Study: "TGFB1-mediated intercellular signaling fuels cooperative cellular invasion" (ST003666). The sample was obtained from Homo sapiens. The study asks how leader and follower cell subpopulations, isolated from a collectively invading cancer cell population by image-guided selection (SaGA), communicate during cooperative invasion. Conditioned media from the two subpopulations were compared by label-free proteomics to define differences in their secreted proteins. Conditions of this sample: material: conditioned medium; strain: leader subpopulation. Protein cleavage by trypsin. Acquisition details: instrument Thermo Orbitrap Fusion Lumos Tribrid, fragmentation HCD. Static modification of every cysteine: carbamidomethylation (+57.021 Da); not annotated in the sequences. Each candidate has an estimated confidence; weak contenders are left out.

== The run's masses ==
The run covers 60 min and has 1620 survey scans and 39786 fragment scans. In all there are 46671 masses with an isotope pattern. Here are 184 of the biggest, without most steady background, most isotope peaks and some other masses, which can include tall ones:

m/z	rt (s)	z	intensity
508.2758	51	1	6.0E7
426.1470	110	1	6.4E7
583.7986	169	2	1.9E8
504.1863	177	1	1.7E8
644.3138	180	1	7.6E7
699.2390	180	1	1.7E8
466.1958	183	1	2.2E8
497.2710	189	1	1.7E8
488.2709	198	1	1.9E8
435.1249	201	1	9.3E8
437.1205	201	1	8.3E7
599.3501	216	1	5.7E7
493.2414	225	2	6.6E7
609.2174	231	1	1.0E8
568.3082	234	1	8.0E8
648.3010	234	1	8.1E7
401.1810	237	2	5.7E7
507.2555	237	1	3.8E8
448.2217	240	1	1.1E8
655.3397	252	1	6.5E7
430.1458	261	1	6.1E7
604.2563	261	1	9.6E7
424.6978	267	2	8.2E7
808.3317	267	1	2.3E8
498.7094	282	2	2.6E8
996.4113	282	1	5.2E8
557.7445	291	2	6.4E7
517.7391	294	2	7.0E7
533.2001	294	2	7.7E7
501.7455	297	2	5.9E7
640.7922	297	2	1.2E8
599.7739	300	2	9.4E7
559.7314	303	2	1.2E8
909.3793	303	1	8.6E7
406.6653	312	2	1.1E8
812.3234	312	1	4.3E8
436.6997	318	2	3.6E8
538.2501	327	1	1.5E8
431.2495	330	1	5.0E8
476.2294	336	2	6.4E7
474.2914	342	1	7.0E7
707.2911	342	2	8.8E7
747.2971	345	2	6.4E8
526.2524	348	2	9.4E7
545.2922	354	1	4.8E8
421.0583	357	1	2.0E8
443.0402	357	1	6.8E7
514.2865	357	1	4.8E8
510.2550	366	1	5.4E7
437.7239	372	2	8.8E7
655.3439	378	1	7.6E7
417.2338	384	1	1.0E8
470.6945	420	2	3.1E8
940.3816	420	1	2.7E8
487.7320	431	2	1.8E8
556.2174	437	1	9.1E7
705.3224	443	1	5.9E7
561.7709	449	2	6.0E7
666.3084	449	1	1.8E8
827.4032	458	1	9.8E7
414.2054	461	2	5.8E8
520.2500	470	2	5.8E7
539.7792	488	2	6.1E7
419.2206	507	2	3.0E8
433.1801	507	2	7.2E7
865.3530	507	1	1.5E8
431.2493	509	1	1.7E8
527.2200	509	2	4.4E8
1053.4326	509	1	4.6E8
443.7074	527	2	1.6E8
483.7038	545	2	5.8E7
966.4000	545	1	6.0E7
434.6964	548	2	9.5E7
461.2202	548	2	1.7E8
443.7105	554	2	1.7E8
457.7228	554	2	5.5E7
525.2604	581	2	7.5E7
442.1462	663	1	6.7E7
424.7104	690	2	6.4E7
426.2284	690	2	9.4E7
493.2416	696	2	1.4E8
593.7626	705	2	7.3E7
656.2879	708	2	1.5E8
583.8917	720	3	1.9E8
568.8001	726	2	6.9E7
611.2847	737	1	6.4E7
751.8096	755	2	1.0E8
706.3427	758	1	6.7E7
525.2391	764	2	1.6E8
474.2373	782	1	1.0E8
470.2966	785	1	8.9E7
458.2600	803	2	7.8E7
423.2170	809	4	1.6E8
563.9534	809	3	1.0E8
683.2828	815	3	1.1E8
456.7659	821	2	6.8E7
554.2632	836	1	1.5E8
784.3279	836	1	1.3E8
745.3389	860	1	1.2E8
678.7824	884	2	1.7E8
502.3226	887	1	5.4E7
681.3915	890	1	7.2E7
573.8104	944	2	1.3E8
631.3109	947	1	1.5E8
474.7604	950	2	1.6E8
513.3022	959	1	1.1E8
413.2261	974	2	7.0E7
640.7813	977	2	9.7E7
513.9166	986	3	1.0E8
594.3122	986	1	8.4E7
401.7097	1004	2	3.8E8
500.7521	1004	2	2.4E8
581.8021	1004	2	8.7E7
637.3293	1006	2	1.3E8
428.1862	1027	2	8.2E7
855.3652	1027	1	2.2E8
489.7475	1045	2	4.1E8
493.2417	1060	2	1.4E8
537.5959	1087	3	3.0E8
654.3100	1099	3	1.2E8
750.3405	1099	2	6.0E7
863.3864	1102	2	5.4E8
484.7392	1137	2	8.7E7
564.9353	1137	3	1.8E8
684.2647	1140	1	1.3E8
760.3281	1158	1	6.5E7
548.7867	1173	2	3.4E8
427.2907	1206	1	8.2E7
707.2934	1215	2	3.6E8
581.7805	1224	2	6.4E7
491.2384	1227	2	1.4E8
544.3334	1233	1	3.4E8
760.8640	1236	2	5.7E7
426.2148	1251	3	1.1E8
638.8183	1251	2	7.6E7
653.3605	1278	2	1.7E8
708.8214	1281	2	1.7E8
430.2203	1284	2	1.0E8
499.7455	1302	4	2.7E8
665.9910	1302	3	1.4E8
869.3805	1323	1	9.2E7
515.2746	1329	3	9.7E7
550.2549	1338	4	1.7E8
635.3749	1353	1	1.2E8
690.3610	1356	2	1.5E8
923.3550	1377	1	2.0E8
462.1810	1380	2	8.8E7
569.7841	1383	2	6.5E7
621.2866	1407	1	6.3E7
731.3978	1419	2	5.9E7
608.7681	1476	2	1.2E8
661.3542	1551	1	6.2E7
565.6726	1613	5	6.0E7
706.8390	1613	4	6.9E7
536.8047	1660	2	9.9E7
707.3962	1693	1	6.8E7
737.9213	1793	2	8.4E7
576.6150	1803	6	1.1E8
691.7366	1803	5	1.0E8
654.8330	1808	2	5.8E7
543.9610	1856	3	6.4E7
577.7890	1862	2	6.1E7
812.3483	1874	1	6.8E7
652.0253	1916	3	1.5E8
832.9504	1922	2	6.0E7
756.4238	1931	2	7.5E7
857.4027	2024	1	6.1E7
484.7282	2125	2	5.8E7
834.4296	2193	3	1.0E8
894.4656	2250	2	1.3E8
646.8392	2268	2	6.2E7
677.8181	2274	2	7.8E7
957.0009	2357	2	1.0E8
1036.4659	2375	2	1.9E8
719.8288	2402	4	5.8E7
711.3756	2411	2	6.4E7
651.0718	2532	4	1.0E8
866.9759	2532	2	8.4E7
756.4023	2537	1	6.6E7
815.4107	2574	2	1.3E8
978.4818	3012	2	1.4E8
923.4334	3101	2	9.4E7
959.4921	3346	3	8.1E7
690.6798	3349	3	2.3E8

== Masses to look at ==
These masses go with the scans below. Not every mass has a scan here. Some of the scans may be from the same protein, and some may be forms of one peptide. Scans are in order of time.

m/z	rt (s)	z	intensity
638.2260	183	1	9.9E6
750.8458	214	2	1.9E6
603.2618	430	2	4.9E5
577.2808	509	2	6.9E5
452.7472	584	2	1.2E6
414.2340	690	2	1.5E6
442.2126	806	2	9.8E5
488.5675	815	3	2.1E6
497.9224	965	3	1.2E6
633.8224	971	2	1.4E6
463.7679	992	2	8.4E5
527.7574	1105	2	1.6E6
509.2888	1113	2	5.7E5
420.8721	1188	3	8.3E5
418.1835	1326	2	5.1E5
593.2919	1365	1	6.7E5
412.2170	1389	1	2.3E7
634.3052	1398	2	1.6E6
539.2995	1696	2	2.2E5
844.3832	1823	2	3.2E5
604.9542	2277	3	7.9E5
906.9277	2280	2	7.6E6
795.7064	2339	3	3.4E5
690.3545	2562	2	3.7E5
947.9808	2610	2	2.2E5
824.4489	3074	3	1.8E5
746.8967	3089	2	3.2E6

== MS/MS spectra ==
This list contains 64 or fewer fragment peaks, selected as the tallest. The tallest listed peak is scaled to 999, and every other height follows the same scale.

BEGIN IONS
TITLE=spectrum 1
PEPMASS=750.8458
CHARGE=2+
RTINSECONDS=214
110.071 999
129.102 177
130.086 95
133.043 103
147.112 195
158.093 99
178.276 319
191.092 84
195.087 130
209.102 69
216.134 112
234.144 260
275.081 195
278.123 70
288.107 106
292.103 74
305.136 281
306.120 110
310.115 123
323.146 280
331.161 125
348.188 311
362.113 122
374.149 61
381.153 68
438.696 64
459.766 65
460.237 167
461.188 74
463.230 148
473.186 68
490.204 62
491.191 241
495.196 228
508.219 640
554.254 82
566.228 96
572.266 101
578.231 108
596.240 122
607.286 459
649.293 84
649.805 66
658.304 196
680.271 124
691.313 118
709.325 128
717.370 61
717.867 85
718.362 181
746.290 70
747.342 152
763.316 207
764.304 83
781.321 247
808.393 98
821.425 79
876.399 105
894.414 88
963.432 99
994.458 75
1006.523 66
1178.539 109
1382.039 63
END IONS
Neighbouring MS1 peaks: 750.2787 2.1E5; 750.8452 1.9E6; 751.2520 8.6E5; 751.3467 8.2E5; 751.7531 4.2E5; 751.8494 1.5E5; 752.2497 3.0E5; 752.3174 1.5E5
Shortlist:
#1 NAHGDANTIVCNSK | high, 99%
Peak annotations:
* 110.071 = imm H
* 129.102 = y1-H2O
* 130.086 = y1-NH3
* 133.043 = imm C(cam)
* 147.112 = y1
* 158.093 = a2
* 195.087 = int(HG)
* 209.102 = int(AH)
* 216.134 = y2-H2O
* 234.144 = y2
* 275.081 = int(CN)
* 305.136 = b3-H2O
* 306.120 = b3-NH3
* 310.115 = int(HGD)
* 323.146 = b3
* 331.161 = y3-NH3
* 348.188 = y3
* 362.113 = int(CNS)
* 374.149 = int(VCN)
* 381.153 = int(AHGD)
* 438.696 = b9-H2O^2
* 490.204 = y4-H2O
* 491.191 = y4-NH3
* 495.196 = b5
* 508.219 = y4
* 566.228 = b6
* 607.286 = y5
* 649.293 = y12-H2O^2
* 658.304 = y12^2
* 680.271 = b7
* 763.316 = b8-H2O
* 764.304 = b8-NH3
* 781.321 = b8
* 821.425 = y7
* 876.399 = b9-H2O
* 894.414 = b9
* 1178.539 = y11

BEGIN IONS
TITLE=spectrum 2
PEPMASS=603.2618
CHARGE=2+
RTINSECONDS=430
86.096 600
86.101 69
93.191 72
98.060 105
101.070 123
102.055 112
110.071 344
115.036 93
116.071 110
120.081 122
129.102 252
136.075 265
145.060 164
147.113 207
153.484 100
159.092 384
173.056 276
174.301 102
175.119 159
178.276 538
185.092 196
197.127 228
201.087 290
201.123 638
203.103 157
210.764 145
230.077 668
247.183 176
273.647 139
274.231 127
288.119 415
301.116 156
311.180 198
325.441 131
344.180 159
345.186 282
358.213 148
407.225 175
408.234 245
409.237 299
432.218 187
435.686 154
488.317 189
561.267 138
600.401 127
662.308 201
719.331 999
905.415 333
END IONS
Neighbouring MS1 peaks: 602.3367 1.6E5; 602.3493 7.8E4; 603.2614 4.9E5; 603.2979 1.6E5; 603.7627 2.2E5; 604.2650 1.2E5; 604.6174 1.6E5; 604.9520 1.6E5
Shortlist:
#1 DGGAWGTEQRE | high, 99%
Peak annotations:
* 101.070 = imm Q
* 102.055 = imm E
* 145.060 = a2
* 159.092 = imm W
* 173.056 = b2
* 230.077 = b3
* 288.119 = int(GTE)
* 301.116 = b4
* 432.218 = y3
* 561.267 = y4
* 662.308 = y5
* 719.331 = y6
* 905.415 = y7

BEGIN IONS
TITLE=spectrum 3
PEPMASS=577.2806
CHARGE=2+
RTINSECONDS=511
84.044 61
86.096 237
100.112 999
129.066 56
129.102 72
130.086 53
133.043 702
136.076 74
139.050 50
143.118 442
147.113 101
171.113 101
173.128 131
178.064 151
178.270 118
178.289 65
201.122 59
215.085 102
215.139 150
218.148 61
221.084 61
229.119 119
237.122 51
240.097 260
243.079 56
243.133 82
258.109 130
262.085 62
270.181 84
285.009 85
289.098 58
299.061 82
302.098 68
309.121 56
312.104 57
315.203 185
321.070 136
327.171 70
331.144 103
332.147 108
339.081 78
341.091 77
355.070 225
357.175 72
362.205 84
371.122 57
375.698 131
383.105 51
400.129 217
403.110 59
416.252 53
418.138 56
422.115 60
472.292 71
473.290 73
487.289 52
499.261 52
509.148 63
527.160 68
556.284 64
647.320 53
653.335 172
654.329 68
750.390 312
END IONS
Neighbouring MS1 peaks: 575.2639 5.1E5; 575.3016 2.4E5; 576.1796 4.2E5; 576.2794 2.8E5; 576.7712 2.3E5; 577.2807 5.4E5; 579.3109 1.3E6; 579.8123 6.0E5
Shortlist:
#1 LETYCATPAK | fairly high, 90%
Peak annotations:
* 84.044 = imm E-H2O
* 86.096 = imm L/I
* 129.102 = y1-H2O
* 130.086 = y1-NH3
* 133.043 = imm C(cam)
* 136.076 = imm Y
* 147.113 = y1
* 201.122 = y2-NH3
* 215.139 = a2
* 218.148 = y2
* 243.133 = b2
* 315.203 = y3
* 416.252 = y4
* 487.289 = y5
* 647.320 = y6

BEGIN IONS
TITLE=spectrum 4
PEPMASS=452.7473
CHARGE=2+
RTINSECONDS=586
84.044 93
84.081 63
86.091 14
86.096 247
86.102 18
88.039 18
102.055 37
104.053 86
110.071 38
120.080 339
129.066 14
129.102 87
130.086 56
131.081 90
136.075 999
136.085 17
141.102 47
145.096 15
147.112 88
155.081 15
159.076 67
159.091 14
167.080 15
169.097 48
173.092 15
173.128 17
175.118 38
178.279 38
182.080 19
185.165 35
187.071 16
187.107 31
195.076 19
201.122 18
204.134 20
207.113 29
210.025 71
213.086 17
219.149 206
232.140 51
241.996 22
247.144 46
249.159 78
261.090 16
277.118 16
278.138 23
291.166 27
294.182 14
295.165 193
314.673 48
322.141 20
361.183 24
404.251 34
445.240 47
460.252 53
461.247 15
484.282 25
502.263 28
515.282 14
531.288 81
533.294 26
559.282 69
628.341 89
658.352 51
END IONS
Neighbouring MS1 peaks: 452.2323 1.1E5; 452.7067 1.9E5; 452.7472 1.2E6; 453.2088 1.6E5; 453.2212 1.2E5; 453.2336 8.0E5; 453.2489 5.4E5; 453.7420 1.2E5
Shortlist:
#1 FVVGGPGSGK | high, 99%
Peak annotations:
* 84.081 = imm K-NH3
* 120.080 = imm F
* 129.102 = y1-H2O
* 130.086 = y1-NH3
* 147.112 = y1
* 187.107 = y2-NH3
* 204.134 = y2
* 219.149 = a2
* 247.144 = b2
* 291.166 = y3
* 445.240 = y5
* 460.252 = b5
* 502.263 = y6
* 559.282 = y7
* 658.352 = y8

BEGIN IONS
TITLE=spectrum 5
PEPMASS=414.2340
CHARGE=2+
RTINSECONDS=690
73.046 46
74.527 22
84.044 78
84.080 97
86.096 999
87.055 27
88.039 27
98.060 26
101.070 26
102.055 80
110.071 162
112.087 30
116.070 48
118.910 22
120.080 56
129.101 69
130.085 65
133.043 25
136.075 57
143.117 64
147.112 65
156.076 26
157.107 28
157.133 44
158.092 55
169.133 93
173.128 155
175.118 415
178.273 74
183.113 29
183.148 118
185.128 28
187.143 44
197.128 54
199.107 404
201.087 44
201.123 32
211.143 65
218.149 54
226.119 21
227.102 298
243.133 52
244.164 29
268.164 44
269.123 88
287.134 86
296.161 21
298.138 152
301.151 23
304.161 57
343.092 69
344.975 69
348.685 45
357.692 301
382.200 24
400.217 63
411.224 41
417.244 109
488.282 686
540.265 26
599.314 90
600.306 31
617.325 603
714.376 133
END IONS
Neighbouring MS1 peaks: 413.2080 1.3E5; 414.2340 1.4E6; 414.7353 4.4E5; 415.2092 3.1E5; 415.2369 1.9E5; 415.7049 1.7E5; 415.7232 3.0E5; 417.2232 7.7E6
Shortlist:
#1 LPEALER | high, 99%
Peak annotations:
* 84.044 = imm E-H2O
* 86.096 = imm L/I
* 102.055 = imm E
* 112.087 = imm R-NH3
* 157.107 = y1-H2O
* 157.133 = int(AL-CO)
* 158.092 = y1-NH3
* 175.118 = y1
* 183.148 = a2
* 185.128 = int(AL)
* 199.107 = int(PE-CO)
* 201.087 = int(EA)
* 211.143 = b2
* 227.102 = int(PE)
* 243.133 = int(LE)
* 287.134 = y2-NH3
* 298.138 = int(PEA)
* 304.161 = y2
* 348.685 = y6-H2O^2
* 357.692 = y6^2
* 400.217 = y3-NH3
* 411.224 = b4
* 417.244 = y3
* 488.282 = y4
* 540.265 = int(PEALE)
* 599.314 = y5-H2O
* 617.325 = y5
* 714.376 = y6

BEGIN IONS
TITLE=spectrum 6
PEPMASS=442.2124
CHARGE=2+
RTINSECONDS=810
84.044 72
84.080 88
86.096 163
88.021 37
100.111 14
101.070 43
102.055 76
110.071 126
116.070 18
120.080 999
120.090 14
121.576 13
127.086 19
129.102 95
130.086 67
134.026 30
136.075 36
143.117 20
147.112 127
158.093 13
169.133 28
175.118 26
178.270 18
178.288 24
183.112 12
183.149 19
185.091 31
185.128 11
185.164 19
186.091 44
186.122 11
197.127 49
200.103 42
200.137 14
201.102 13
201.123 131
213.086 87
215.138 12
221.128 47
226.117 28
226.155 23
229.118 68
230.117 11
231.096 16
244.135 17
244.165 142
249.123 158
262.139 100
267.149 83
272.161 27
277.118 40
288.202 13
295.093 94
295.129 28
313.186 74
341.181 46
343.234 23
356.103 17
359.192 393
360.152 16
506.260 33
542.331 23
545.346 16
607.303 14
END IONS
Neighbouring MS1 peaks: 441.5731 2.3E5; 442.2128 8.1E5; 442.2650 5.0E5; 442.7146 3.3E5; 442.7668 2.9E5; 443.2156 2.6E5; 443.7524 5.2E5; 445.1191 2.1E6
Shortlist:
#1 FETFPDK | high, 98%
Peak annotations:
* 84.044 = imm E-H2O
* 84.080 = imm K-NH3
* 102.055 = imm E
* 120.080 = imm F
* 129.102 = y1-H2O
* 130.086 = y1-NH3
* 147.112 = y1
* 185.091 = int(PD-CO)
* 213.086 = int(PD)
* 231.096 = int(ET)
* 249.123 = a2
* 262.139 = y2
* 277.118 = b2
* 341.181 = y3-H2O
* 359.192 = y3
* 360.152 = b3-H2O
* 506.260 = y4
* 607.303 = y5

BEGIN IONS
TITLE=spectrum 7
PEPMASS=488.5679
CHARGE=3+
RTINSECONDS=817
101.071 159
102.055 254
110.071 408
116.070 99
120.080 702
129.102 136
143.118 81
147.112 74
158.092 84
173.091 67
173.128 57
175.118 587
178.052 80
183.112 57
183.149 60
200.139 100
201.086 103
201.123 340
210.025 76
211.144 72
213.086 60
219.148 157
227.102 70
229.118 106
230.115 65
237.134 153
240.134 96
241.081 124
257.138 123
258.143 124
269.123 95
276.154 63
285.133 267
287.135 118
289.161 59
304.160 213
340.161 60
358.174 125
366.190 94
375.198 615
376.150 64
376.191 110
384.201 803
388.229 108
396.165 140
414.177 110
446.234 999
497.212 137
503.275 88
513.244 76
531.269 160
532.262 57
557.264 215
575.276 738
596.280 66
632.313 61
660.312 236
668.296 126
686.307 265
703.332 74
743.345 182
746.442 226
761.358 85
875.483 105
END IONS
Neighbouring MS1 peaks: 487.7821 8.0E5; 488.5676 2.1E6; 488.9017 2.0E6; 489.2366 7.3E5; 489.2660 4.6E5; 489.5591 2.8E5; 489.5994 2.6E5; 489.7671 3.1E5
Shortlist:
#1 FVHFETQEAAER | high, 99%
Peak annotations:
* 101.071 = imm Q
* 102.055 = imm E
* 110.071 = imm H
* 120.080 = imm F
* 158.092 = y1-NH3
* 173.091 = int(EA-CO)
* 175.118 = y1
* 201.086 = int(EA)
* 219.148 = a2
* 237.134 = int(VH)
* 257.138 = int(HF-CO)
* 285.133 = int(HF)
* 287.135 = y2-NH3
* 304.160 = y2
* 358.174 = y3-NH3
* 366.190 = b3-H2O
* 375.198 = y3
* 384.201 = b3
* 396.165 = int(HFE-H2O)
* 414.177 = int(HFE)
* 446.234 = y4
* 503.275 = a4
* 513.244 = int(VHFE)
* 531.269 = b4
* 557.264 = y5-H2O
* 575.276 = y5
* 632.313 = a5
* 660.312 = b5
* 686.307 = y6-NH3
* 703.332 = y6
* 743.345 = b6-H2O
* 761.358 = b6

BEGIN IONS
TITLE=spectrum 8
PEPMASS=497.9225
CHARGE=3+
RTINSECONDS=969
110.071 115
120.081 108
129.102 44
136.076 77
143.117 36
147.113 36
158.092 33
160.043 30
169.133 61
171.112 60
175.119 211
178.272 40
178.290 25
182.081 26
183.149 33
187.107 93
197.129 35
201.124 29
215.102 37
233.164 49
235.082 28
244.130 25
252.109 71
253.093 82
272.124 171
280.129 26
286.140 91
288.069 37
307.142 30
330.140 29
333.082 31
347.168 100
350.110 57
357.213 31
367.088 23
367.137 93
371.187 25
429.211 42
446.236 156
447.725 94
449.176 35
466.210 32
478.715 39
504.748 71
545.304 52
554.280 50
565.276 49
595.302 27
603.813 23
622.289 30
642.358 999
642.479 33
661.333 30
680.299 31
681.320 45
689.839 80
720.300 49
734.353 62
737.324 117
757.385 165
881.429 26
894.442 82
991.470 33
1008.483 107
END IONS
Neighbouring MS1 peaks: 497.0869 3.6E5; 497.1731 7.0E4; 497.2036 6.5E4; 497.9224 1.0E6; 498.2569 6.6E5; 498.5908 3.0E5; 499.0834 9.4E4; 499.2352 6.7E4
Shortlist:
#1 IGDVVNHDPVVGDR | high, 99%
Peak annotations:
* 110.071 = imm H
* 143.117 = a2
* 158.092 = y1-NH3
* 169.133 = int(PV-CO)
* 171.112 = b2
* 175.119 = y1
* 187.107 = int(DV-CO)
* 197.129 = int(PV)
* 215.102 = int(DV)
* 252.109 = int(NH)
* 253.093 = int(HD)
* 272.124 = int(GDV)
* 286.140 = b3
* 330.140 = y3-NH3
* 347.168 = y3
* 367.137 = int(NHD)
* 429.211 = y4-NH3
* 446.236 = y4
* 447.725 = y8^2
* 504.748 = y9^2
* 545.304 = y5
* 554.280 = y10^2
* 595.302 = y11-NH3^2
* 603.813 = y11^2
* 642.358 = y6
* 661.333 = y12^2
* 681.320 = y13-NH3^2
* 689.839 = y13^2
* 757.385 = y7
* 894.442 = y8
* 1008.483 = y9

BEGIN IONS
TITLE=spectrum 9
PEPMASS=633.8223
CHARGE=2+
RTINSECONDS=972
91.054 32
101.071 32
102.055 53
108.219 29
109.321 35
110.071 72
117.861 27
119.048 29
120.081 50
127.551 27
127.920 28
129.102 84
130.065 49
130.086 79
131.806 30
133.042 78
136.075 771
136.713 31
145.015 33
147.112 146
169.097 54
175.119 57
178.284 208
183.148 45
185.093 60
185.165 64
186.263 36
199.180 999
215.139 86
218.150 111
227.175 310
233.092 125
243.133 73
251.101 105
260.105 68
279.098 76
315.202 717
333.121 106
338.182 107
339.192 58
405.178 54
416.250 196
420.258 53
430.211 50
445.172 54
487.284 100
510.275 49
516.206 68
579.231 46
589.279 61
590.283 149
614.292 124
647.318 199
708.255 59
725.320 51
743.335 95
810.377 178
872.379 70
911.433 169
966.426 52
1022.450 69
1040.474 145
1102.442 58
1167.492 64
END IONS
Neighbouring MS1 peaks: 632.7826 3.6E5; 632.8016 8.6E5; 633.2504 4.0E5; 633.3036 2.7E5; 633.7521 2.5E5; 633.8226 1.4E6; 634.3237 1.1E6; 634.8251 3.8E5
Against scan 3, the neutral mass is about 113.08 Da heavier. The peaks in common include that scan's y1, y2, y3, y4, y5 and y6.
Shortlist:
#1 LLETYCATPAK | high, 99%
Peak annotations:
* 102.055 = imm E
* 129.102 = y1-H2O
* 130.086 = y1-NH3
* 133.042 = imm C(cam)
* 136.075 = imm Y
* 147.112 = y1
* 169.097 = int(PA)
* 199.180 = a2
* 215.139 = int(LE-CO)
* 218.150 = y2
* 227.175 = b2
* 243.133 = int(LE)
* 315.202 = y3
* 333.121 = int(CAT)
* 416.250 = y4
* 487.284 = y5
* 647.318 = y6
* 810.377 = y7
* 911.433 = y8
* 1040.474 = y9

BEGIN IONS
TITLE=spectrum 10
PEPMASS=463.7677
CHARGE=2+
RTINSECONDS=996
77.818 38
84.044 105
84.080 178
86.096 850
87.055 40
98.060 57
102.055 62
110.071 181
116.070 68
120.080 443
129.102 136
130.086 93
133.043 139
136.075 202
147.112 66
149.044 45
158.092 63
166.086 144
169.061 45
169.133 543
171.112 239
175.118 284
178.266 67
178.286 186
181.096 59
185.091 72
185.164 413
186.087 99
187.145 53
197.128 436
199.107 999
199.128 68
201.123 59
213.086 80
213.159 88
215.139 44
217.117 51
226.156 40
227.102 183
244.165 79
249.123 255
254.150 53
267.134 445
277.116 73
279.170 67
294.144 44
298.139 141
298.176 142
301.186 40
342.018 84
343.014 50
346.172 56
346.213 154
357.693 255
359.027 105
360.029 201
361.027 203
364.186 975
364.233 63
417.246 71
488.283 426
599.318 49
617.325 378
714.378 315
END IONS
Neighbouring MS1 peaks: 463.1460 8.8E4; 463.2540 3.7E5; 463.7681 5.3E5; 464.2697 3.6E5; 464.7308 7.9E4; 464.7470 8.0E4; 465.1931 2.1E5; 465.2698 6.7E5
Relative to scan 5, this peptide measures about 99.07 Da heavier. Recurring here: scan 5's y1, y3, y4, y5, y6 and y6^2.
Shortlist:
#1 VLPEALER | high, 99%
Peak annotations:
* 84.044 = imm E-H2O
* 86.096 = imm L/I
* 102.055 = imm E
* 158.092 = y1-NH3
* 175.118 = y1
* 185.164 = a2
* 213.159 = b2
* 298.139 = int(PEA)
* 357.693 = y6^2
* 417.246 = y3
* 488.283 = y4
* 599.318 = y5-H2O
* 617.325 = y5
* 714.378 = y6

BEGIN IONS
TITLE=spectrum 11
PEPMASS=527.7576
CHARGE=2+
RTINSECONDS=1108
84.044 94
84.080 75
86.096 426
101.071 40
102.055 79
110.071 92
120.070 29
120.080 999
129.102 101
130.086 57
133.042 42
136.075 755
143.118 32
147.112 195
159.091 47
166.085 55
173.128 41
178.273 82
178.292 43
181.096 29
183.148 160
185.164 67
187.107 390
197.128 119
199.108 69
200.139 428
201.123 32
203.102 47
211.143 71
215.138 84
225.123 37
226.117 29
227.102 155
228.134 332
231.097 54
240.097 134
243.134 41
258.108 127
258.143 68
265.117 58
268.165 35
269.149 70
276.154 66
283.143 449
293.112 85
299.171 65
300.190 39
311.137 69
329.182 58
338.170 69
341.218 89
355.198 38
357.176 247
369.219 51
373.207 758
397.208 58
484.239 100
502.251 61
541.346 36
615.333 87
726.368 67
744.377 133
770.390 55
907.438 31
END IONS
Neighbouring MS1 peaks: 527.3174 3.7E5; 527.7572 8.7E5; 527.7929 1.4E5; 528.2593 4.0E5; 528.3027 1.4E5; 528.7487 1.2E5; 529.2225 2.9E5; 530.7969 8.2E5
Shortlist:
#1 FYELEPEK | high, 99%
Peak annotations:
* 84.044 = imm E-H2O
* 84.080 = imm K-NH3
* 86.096 = imm L/I
* 102.055 = imm E
* 120.080 = imm F
* 129.102 = y1-H2O
* 130.086 = y1-NH3
* 136.075 = imm Y
* 147.112 = y1
* 199.108 = int(EP-CO)
* 215.138 = int(EL-CO)
* 225.123 = int(EL-H2O)
* 227.102 = int(EP)
* 243.134 = int(EL)
* 258.143 = y2-H2O
* 265.117 = int(YE-CO)
* 276.154 = y2
* 283.143 = a2
* 293.112 = int(YE)
* 311.137 = b2
* 355.198 = y3-H2O
* 373.207 = y3
* 484.239 = y4-H2O
* 502.251 = y4
* 615.333 = y5
* 726.368 = y6-H2O
* 744.377 = y6
* 907.438 = y7

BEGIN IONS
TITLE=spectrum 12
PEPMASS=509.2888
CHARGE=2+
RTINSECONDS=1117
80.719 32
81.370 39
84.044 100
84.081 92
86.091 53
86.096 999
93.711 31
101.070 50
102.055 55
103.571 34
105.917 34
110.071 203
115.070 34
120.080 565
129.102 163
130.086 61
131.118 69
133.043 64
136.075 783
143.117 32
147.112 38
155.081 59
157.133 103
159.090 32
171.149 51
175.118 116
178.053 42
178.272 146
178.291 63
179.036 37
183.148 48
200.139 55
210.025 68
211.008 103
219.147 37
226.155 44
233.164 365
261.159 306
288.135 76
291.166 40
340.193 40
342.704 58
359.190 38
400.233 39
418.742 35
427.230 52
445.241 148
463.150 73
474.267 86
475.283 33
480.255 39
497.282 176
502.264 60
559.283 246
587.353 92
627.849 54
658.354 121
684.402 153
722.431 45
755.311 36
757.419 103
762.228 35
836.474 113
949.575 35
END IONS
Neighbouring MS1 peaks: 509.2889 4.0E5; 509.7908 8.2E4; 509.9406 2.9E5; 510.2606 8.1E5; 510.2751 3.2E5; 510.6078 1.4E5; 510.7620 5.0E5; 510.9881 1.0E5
Compared with scan 4, this peptide measures about 113.08 Da heavier. Recurring here: scan 4's y1, y3, y5, y6, y7 and y8.
Shortlist:
#1 IFVVGGPGSGK | high, 99%
Peak annotations:
* 84.081 = imm K-NH3
* 86.096 = imm L/I
* 120.080 = imm F
* 129.102 = y1-H2O
* 130.086 = y1-NH3
* 147.112 = y1
* 155.081 = int(GP)
* 233.164 = a2
* 261.159 = b2
* 291.166 = y3
* 427.230 = y5-H2O
* 445.241 = y5
* 502.264 = y6
* 559.283 = y7
* 658.354 = y8
* 757.419 = y9

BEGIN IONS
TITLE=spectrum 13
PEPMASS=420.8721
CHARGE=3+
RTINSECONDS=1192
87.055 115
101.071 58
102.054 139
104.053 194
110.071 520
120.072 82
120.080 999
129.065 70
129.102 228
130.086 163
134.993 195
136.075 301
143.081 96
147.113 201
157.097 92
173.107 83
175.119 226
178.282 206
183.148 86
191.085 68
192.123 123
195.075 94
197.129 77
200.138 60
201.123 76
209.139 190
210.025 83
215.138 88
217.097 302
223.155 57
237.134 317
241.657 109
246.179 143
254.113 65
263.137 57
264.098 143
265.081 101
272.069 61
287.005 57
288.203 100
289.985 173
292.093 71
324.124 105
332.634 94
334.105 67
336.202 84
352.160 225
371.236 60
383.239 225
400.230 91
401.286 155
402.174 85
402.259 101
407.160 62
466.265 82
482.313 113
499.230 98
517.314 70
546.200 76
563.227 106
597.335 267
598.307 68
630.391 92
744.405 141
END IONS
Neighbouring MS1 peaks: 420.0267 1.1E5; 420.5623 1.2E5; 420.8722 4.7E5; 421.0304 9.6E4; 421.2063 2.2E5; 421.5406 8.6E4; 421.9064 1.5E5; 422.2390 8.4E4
Shortlist:
#1 NPSSMFDVHVK | high, 99%
Peak annotations:
* 87.055 = a1
* 104.053 = imm M
* 110.071 = imm H
* 120.080 = imm F
* 129.102 = y1-H2O
* 130.086 = y1-NH3
* 147.113 = y1
* 192.123 = y3^2
* 195.075 = b2-NH3
* 241.657 = y4^2
* 246.179 = y2
* 336.202 = int(VHV)
* 352.160 = int(DVH)
* 383.239 = y3
* 482.313 = y4
* 499.230 = int(FDVH)
* 597.335 = y5
* 744.405 = y6

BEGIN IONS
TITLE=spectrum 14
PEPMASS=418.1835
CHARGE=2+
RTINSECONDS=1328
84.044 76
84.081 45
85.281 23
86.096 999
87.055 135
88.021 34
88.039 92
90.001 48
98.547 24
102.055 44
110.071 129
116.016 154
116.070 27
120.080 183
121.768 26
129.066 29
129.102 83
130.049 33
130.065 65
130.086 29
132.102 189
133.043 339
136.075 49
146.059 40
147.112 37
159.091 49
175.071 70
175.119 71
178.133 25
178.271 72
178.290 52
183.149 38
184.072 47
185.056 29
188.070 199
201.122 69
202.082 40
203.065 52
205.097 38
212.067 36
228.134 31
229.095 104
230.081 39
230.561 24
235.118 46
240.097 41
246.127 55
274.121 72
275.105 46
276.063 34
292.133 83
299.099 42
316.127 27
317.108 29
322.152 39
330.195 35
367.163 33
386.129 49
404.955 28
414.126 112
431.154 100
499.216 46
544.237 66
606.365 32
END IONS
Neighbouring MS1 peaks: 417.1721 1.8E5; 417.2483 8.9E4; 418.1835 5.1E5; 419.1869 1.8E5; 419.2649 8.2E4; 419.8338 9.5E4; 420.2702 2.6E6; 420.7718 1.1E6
Shortlist:
#1 DSNNLCL | fairly high, 95%
Peak annotations:
* 86.096 = imm L/I
* 87.055 = imm N
* 88.039 = a1
* 132.102 = y1
* 133.043 = imm C(cam)
* 175.071 = a2
* 185.056 = b2-H2O
* 203.065 = b2
* 274.121 = y2-H2O
* 292.133 = y2
* 299.099 = b3-H2O
* 316.127 = int(SNN)
* 317.108 = b3
* 414.126 = b4-NH3
* 431.154 = b4
* 544.237 = b5

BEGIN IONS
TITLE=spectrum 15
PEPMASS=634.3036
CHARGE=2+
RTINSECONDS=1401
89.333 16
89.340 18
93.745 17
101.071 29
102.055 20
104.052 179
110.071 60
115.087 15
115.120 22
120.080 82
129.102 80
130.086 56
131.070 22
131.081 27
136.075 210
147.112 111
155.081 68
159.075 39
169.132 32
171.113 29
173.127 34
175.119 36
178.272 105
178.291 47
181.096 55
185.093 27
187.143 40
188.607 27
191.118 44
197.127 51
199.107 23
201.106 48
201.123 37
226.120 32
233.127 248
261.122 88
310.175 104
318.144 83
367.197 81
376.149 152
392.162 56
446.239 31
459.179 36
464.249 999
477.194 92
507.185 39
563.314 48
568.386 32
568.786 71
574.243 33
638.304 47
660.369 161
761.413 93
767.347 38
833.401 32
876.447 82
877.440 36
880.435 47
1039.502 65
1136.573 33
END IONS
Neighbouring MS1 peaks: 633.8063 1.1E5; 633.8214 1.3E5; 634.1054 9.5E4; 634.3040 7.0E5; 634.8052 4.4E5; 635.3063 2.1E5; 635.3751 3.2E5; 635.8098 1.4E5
Shortlist:
#1 MPYDTPVPGYK | high, 99%
Peak annotations:
* 104.052 = imm M
* 129.102 = y1-H2O
* 130.086 = y1-NH3
* 136.075 = imm Y
* 147.112 = y1
* 155.081 = int(PG)
* 169.132 = int(PV-CO)
* 171.113 = int(TP-CO)
* 181.096 = int(TP-H2O)
* 197.127 = int(PV)
* 199.107 = int(TP)
* 201.106 = a2
* 233.127 = int(PY-CO)
* 261.122 = int(PY)
* 310.175 = y2
* 318.144 = int(PGY)
* 367.197 = y3
* 376.149 = int(PYD)
* 392.162 = b3
* 446.239 = y4-H2O
* 464.249 = y4
* 477.194 = int(PYDT)
* 507.185 = b4
* 563.314 = y5
* 568.786 = y10^2
* 660.369 = y6
* 761.413 = y7
* 876.447 = y8
* 1039.502 = y9
* 1136.573 = y10

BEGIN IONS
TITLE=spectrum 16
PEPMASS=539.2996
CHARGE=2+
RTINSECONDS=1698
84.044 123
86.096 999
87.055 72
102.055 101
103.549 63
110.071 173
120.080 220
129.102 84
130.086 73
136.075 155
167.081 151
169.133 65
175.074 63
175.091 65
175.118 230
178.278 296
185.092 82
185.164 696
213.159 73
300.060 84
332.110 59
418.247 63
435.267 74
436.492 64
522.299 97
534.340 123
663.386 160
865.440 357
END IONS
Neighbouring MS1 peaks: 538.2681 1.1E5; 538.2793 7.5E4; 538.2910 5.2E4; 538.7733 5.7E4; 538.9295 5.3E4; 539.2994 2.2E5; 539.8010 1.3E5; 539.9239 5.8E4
Shortlist:
#1 LVSDEVFIR | high, 99%
Peak annotations:
* 84.044 = imm E-H2O
* 86.096 = imm L/I
* 102.055 = imm E
* 120.080 = imm F
* 175.118 = y1
* 185.164 = a2
* 213.159 = b2
* 332.110 = int(SDE)
* 418.247 = y3-NH3
* 435.267 = y3
* 534.340 = y4
* 663.386 = y5
* 865.440 = y7

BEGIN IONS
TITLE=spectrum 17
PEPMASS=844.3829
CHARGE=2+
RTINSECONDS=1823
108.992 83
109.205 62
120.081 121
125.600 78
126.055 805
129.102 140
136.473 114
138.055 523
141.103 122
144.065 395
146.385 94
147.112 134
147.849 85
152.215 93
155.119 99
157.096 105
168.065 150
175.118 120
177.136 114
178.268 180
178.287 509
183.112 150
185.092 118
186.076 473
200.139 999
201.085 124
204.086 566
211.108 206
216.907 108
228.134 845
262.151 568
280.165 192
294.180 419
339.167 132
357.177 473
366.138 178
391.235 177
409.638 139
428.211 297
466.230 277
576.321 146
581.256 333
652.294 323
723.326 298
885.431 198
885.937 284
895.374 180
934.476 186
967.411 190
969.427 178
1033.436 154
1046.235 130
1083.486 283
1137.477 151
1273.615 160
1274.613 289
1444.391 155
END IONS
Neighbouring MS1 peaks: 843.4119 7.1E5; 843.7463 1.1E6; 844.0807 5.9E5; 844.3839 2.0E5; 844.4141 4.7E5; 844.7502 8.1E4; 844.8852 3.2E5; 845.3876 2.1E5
Shortlist:
#1 NLEAINYM(ox)AADGDFK | high, 99%
Peak annotations:
* 120.081 = imm F
* 129.102 = y1-H2O
* 147.112 = y1
* 200.139 = a2
* 211.108 = b2-NH3
* 228.134 = b2
* 294.180 = y2
* 339.167 = b3-H2O
* 357.177 = b3
* 428.211 = b4
* 466.230 = y4
* 581.256 = y5
* 652.294 = y6
* 723.326 = y7
* 969.427 = y9-CH4SO
* 1033.436 = y9

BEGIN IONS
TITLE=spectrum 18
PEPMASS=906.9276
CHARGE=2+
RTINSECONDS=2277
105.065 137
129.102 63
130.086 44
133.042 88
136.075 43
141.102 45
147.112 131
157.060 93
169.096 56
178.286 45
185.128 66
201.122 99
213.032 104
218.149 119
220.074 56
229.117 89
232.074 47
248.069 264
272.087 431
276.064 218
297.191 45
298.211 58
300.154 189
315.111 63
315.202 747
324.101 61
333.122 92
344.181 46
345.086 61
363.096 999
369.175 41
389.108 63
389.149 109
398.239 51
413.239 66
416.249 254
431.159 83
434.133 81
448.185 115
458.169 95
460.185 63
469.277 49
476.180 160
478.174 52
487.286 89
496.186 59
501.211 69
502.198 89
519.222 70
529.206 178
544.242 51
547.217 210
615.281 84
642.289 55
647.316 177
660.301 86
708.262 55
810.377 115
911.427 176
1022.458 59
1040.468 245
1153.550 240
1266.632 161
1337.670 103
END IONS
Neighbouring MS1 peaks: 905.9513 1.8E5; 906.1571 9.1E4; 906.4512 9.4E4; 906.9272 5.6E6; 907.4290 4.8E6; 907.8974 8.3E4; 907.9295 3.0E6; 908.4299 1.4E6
Relative to scan 9, the neutral mass is about 546.21 Da heavier. Recurring here: that scan's y2, y3, y4, y5, y6, y7, y8 and y9.
Shortlist:
#1 SCDLALLETYCATPAK | high, 99%
Peak annotations:
* 129.102 = y1-H2O
* 130.086 = y1-NH3
* 133.042 = imm C(cam)
* 136.075 = imm Y
* 141.102 = int(PA-CO)
* 147.112 = y1
* 169.096 = int(PA)
* 185.128 = int(LA)
* 201.122 = y2-NH3
* 218.149 = y2
* 220.074 = a2
* 229.117 = int(DL)
* 232.074 = int(CA)
* 248.069 = b2
* 276.064 = int(CD)
* 297.191 = y3-H2O
* 298.211 = int(LAL)
* 300.154 = int(DLA)
* 315.111 = int(CAT-H2O)
* 315.202 = y3
* 324.101 = int(YC)
* 333.122 = int(CAT)
* 344.181 = int(LET)
* 345.086 = b3-H2O
* 363.096 = b3
* 389.149 = int(CDL)
* 398.239 = y4-H2O
* 413.239 = int(DLAL)
* 416.249 = y4
* 448.185 = a4
* 458.169 = b4-H2O
* 460.185 = int(CDLA)
* 469.277 = y5-H2O
* 476.180 = b4
* 487.286 = y5
* 496.186 = int(TYCA)
* 519.222 = a5
* 529.206 = b5-H2O
* 547.217 = b5
* 642.289 = b6-H2O
* 647.316 = y6
* 660.301 = b6
* 810.377 = y7
* 911.427 = y8
* 1022.458 = y9-H2O
* 1040.468 = y9
* 1153.550 = y10
* 1266.632 = y11
* 1337.670 = y12

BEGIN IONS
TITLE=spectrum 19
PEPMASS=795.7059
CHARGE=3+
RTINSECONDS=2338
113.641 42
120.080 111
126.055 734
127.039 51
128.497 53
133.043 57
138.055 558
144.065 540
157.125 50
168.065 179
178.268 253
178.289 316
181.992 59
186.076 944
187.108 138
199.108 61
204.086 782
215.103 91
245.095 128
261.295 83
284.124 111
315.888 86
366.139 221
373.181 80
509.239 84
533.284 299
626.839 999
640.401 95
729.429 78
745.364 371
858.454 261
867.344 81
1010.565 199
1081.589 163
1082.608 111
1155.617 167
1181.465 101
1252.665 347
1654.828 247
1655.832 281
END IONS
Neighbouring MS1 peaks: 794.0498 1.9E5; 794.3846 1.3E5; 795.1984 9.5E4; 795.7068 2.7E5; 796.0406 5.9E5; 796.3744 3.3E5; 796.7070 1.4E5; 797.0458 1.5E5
Shortlist: not identified

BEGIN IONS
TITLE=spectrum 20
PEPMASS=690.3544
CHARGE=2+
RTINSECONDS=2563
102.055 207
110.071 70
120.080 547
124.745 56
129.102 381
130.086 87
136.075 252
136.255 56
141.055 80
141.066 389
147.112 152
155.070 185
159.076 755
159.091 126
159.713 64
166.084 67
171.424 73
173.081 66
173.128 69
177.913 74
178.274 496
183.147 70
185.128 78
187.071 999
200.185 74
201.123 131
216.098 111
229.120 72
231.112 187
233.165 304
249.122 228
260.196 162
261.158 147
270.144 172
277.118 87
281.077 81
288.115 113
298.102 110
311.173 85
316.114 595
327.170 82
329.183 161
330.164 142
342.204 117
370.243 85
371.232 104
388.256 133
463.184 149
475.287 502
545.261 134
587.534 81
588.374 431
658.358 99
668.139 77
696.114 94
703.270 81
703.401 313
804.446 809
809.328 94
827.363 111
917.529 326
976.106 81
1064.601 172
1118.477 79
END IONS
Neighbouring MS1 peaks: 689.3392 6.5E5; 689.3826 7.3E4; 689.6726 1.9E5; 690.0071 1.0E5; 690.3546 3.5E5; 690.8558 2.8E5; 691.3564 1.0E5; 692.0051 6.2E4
Shortlist:
#1 GEEFLTDLSQLK | high, 99%
Peak annotations:
* 102.055 = imm E
* 120.080 = imm F
* 129.102 = y1-H2O
* 130.086 = y1-NH3
* 147.112 = y1
* 159.076 = a2
* 173.128 = int(LS-CO)
* 187.071 = b2
* 201.123 = int(LS)
* 216.098 = int(SQ)
* 229.120 = int(DL)
* 233.165 = int(FL-CO)
* 249.122 = int(EF-CO)
* 260.196 = y2
* 261.158 = int(FL)
* 277.118 = int(EF)
* 288.115 = a3
* 298.102 = b3-H2O
* 311.173 = int(LSQ-H2O)
* 316.114 = b3
* 329.183 = int(LSQ)
* 330.164 = int(LTD)
* 370.243 = y3-H2O
* 371.232 = y3-NH3
* 388.256 = y3
* 463.184 = b4
* 475.287 = y4
* 588.374 = y5
* 703.401 = y6
* 804.446 = y7
* 917.529 = y8
* 1064.601 = y9

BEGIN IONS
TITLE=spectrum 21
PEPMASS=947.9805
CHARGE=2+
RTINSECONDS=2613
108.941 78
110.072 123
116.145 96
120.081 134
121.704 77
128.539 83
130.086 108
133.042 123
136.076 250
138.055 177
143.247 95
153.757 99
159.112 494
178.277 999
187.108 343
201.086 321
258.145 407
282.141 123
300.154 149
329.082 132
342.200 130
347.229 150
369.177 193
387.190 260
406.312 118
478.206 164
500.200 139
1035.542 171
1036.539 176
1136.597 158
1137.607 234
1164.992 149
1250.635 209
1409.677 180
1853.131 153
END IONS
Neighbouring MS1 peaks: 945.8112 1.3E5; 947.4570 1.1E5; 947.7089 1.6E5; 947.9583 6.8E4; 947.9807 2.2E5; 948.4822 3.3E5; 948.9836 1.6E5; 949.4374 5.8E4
Shortlist:
#1 SVAEVCITFDQANLTVK | fairly high, 90%
Peak annotations:
* 120.081 = imm F
* 130.086 = y1-NH3
* 133.042 = imm C(cam)
* 159.112 = a2
* 187.108 = b2
* 258.145 = b3
* 300.154 = int(VAE)
* 347.229 = y3
* 369.177 = b4-H2O
* 387.190 = b4
* 1035.542 = y9
* 1036.539 = y9 13C
* 1136.597 = y10

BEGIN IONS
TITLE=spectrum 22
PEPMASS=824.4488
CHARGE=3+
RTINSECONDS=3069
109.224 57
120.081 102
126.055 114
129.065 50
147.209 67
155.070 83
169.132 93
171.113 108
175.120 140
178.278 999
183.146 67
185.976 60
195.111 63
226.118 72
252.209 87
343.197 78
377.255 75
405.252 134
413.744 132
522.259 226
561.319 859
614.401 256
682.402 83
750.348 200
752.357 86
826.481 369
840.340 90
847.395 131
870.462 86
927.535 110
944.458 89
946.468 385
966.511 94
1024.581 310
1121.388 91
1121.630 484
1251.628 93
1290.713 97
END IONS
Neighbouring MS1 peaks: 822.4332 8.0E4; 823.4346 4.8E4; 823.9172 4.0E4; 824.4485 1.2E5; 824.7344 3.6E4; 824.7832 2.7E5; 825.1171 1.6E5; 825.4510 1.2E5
Shortlist:
#1 VPPPPETPMPPPLPPTPDQVIVR | fairly high, 90%
Peak annotations:
* 169.132 = a2
* 175.120 = y1
* 405.252 = int(PPPL)
* 413.744 = y7^2
* 522.259 = int(PPPET)
* 561.319 = y10^2
* 614.401 = y5
* 826.481 = y7
* 927.535 = y8
* 946.468 = b9
* 1024.581 = y9
* 1121.630 = y10

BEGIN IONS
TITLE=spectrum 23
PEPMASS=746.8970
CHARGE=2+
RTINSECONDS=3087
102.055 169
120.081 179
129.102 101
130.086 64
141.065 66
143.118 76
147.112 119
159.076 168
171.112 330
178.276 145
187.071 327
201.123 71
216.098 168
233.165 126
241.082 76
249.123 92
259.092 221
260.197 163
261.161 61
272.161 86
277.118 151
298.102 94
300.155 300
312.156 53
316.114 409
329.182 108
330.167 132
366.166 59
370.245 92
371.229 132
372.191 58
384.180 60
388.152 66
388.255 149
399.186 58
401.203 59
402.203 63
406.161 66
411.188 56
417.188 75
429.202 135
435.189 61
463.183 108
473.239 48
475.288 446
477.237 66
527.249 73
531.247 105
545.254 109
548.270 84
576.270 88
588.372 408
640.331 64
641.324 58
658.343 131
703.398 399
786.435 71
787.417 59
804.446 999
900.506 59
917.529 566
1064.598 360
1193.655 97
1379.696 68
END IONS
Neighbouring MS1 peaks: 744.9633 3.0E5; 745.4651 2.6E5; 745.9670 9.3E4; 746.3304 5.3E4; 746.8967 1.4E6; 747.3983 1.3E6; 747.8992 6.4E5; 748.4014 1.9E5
Against scan 20, the neutral mass is about 113.09 Da heavier. Recurring here: scan 20's y2, y3, y4, y5, y6, y7, y8 and y9. Shifted by that mass: that scan's b2 to 300.155 (b3 here), b3 to 429.202 (b4 here), b4 to 576.270 (b5 here).
Shortlist:
#1 IGEEFLTDLSQLK | high, 99%
Peak annotations:
* 102.055 = imm E
* 120.081 = imm F
* 129.102 = y1-H2O
* 130.086 = y1-NH3
* 143.118 = a2
* 147.112 = y1
* 159.076 = int(GE-CO)
* 171.112 = b2
* 187.071 = int(GE)
* 201.123 = int(LS)
* 216.098 = int(SQ)
* 233.165 = int(FL-CO)
* 241.082 = int(EE-H2O)
* 249.123 = int(EF-CO)
* 259.092 = int(EE)
* 260.197 = y2
* 261.161 = int(FL)
* 272.161 = a3
* 277.118 = int(EF)
* 298.102 = int(GEE-H2O)
* 300.155 = b3
* 312.156 = int(LTD-H2O)
* 316.114 = int(GEE)
* 329.182 = int(LSQ)
* 330.167 = int(LTD)
* 370.245 = y3-H2O
* 371.229 = y3-NH3
* 388.152 = int(EEF-H2O)
* 388.255 = y3
* 401.203 = a4
* 406.161 = int(EEF)
* 411.188 = b4-H2O
* 429.202 = b4
* 463.183 = int(GEEF)
* 475.288 = y4
* 477.237 = int(FLTD)
* 548.270 = a5
* 576.270 = b5
* 588.372 = y5
* 703.398 = y6
* 786.435 = y7-H2O
* 787.417 = y7-NH3
* 804.446 = y7
* 900.506 = y8-NH3
* 917.529 = y8
* 1064.598 = y9
* 1379.696 = y12

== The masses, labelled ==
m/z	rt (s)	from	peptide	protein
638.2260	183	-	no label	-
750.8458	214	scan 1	NAHGDANTIVCNSK	LGALS1
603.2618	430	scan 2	DGGAWGTEQRE	LGALS1
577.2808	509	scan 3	LETYCATPAK	IGF2
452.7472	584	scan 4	FVVGGPGSGK	AK1
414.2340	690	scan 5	LPEALER	PYGB (or a close relative)
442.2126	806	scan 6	FETFPDK	PYGB
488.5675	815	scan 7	FVHFETQEAAER	PABPC1
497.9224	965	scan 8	IGDVVNHDPVVGDR	PYGB
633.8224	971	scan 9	LLETYCATPAK	IGF2
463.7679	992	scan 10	VLPEALER	PYGB (or a close relative)
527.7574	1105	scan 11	FYELEPEK	PYGB
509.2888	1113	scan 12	IFVVGGPGSGK	AK1
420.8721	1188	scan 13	NPSSMFDVHVK	PYGB
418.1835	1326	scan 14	DSNNLCL	LGALS1
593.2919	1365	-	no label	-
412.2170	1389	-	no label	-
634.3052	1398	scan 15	MPYDTPVPGYK	PYGB
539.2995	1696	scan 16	LVSDEVFIR	PYGB
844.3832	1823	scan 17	NLEAINYM(ox)AADGDFK	LGALS1
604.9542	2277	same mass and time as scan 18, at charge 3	SCDLALLETYCATPAK	IGF2
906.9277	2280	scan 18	SCDLALLETYCATPAK	IGF2
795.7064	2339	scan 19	no label	-
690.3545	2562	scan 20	GEEFLTDLSQLK	PYGB
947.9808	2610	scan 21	SVAEVCITFDQANLTVK	LGALS1
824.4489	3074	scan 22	VPPPPETPMPPPLPPTPDQVIVR	SF3A1
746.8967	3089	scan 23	IGEEFLTDLSQLK	PYGB

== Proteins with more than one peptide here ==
- Scans 1, 2, 14, 17 and 21: 5 peptides of Galectin-1 (LGALS1, P09382). These scans cover residues 38-44, 51-75, 84-100 and 114-128 of its 135 residues.
- Scans 3, 9 and 18: 3 peptides of Insulin-like growth factor 2 (IGF2, P01344). These scans cover residues 74-89 of its 180 residues.
- Scans 4 and 12: 2 peptides of Adenylate kinase isoenzyme 1 (AK1, P00568). These scans cover residues 11-21 of its 194 residues.
- Scans 5, 6, 8, 10, 11, 13, 15, 16, 20 and 23: 10 peptides of Glycogen phosphorylase, brain form (PYGB, P11216). These scans cover residues 225-235, 327-333, 380-387, 472-479, 508-520, 525-533, 559-569 and 627-640 of its 843 residues. 2 of the peptides could also come from a close relative.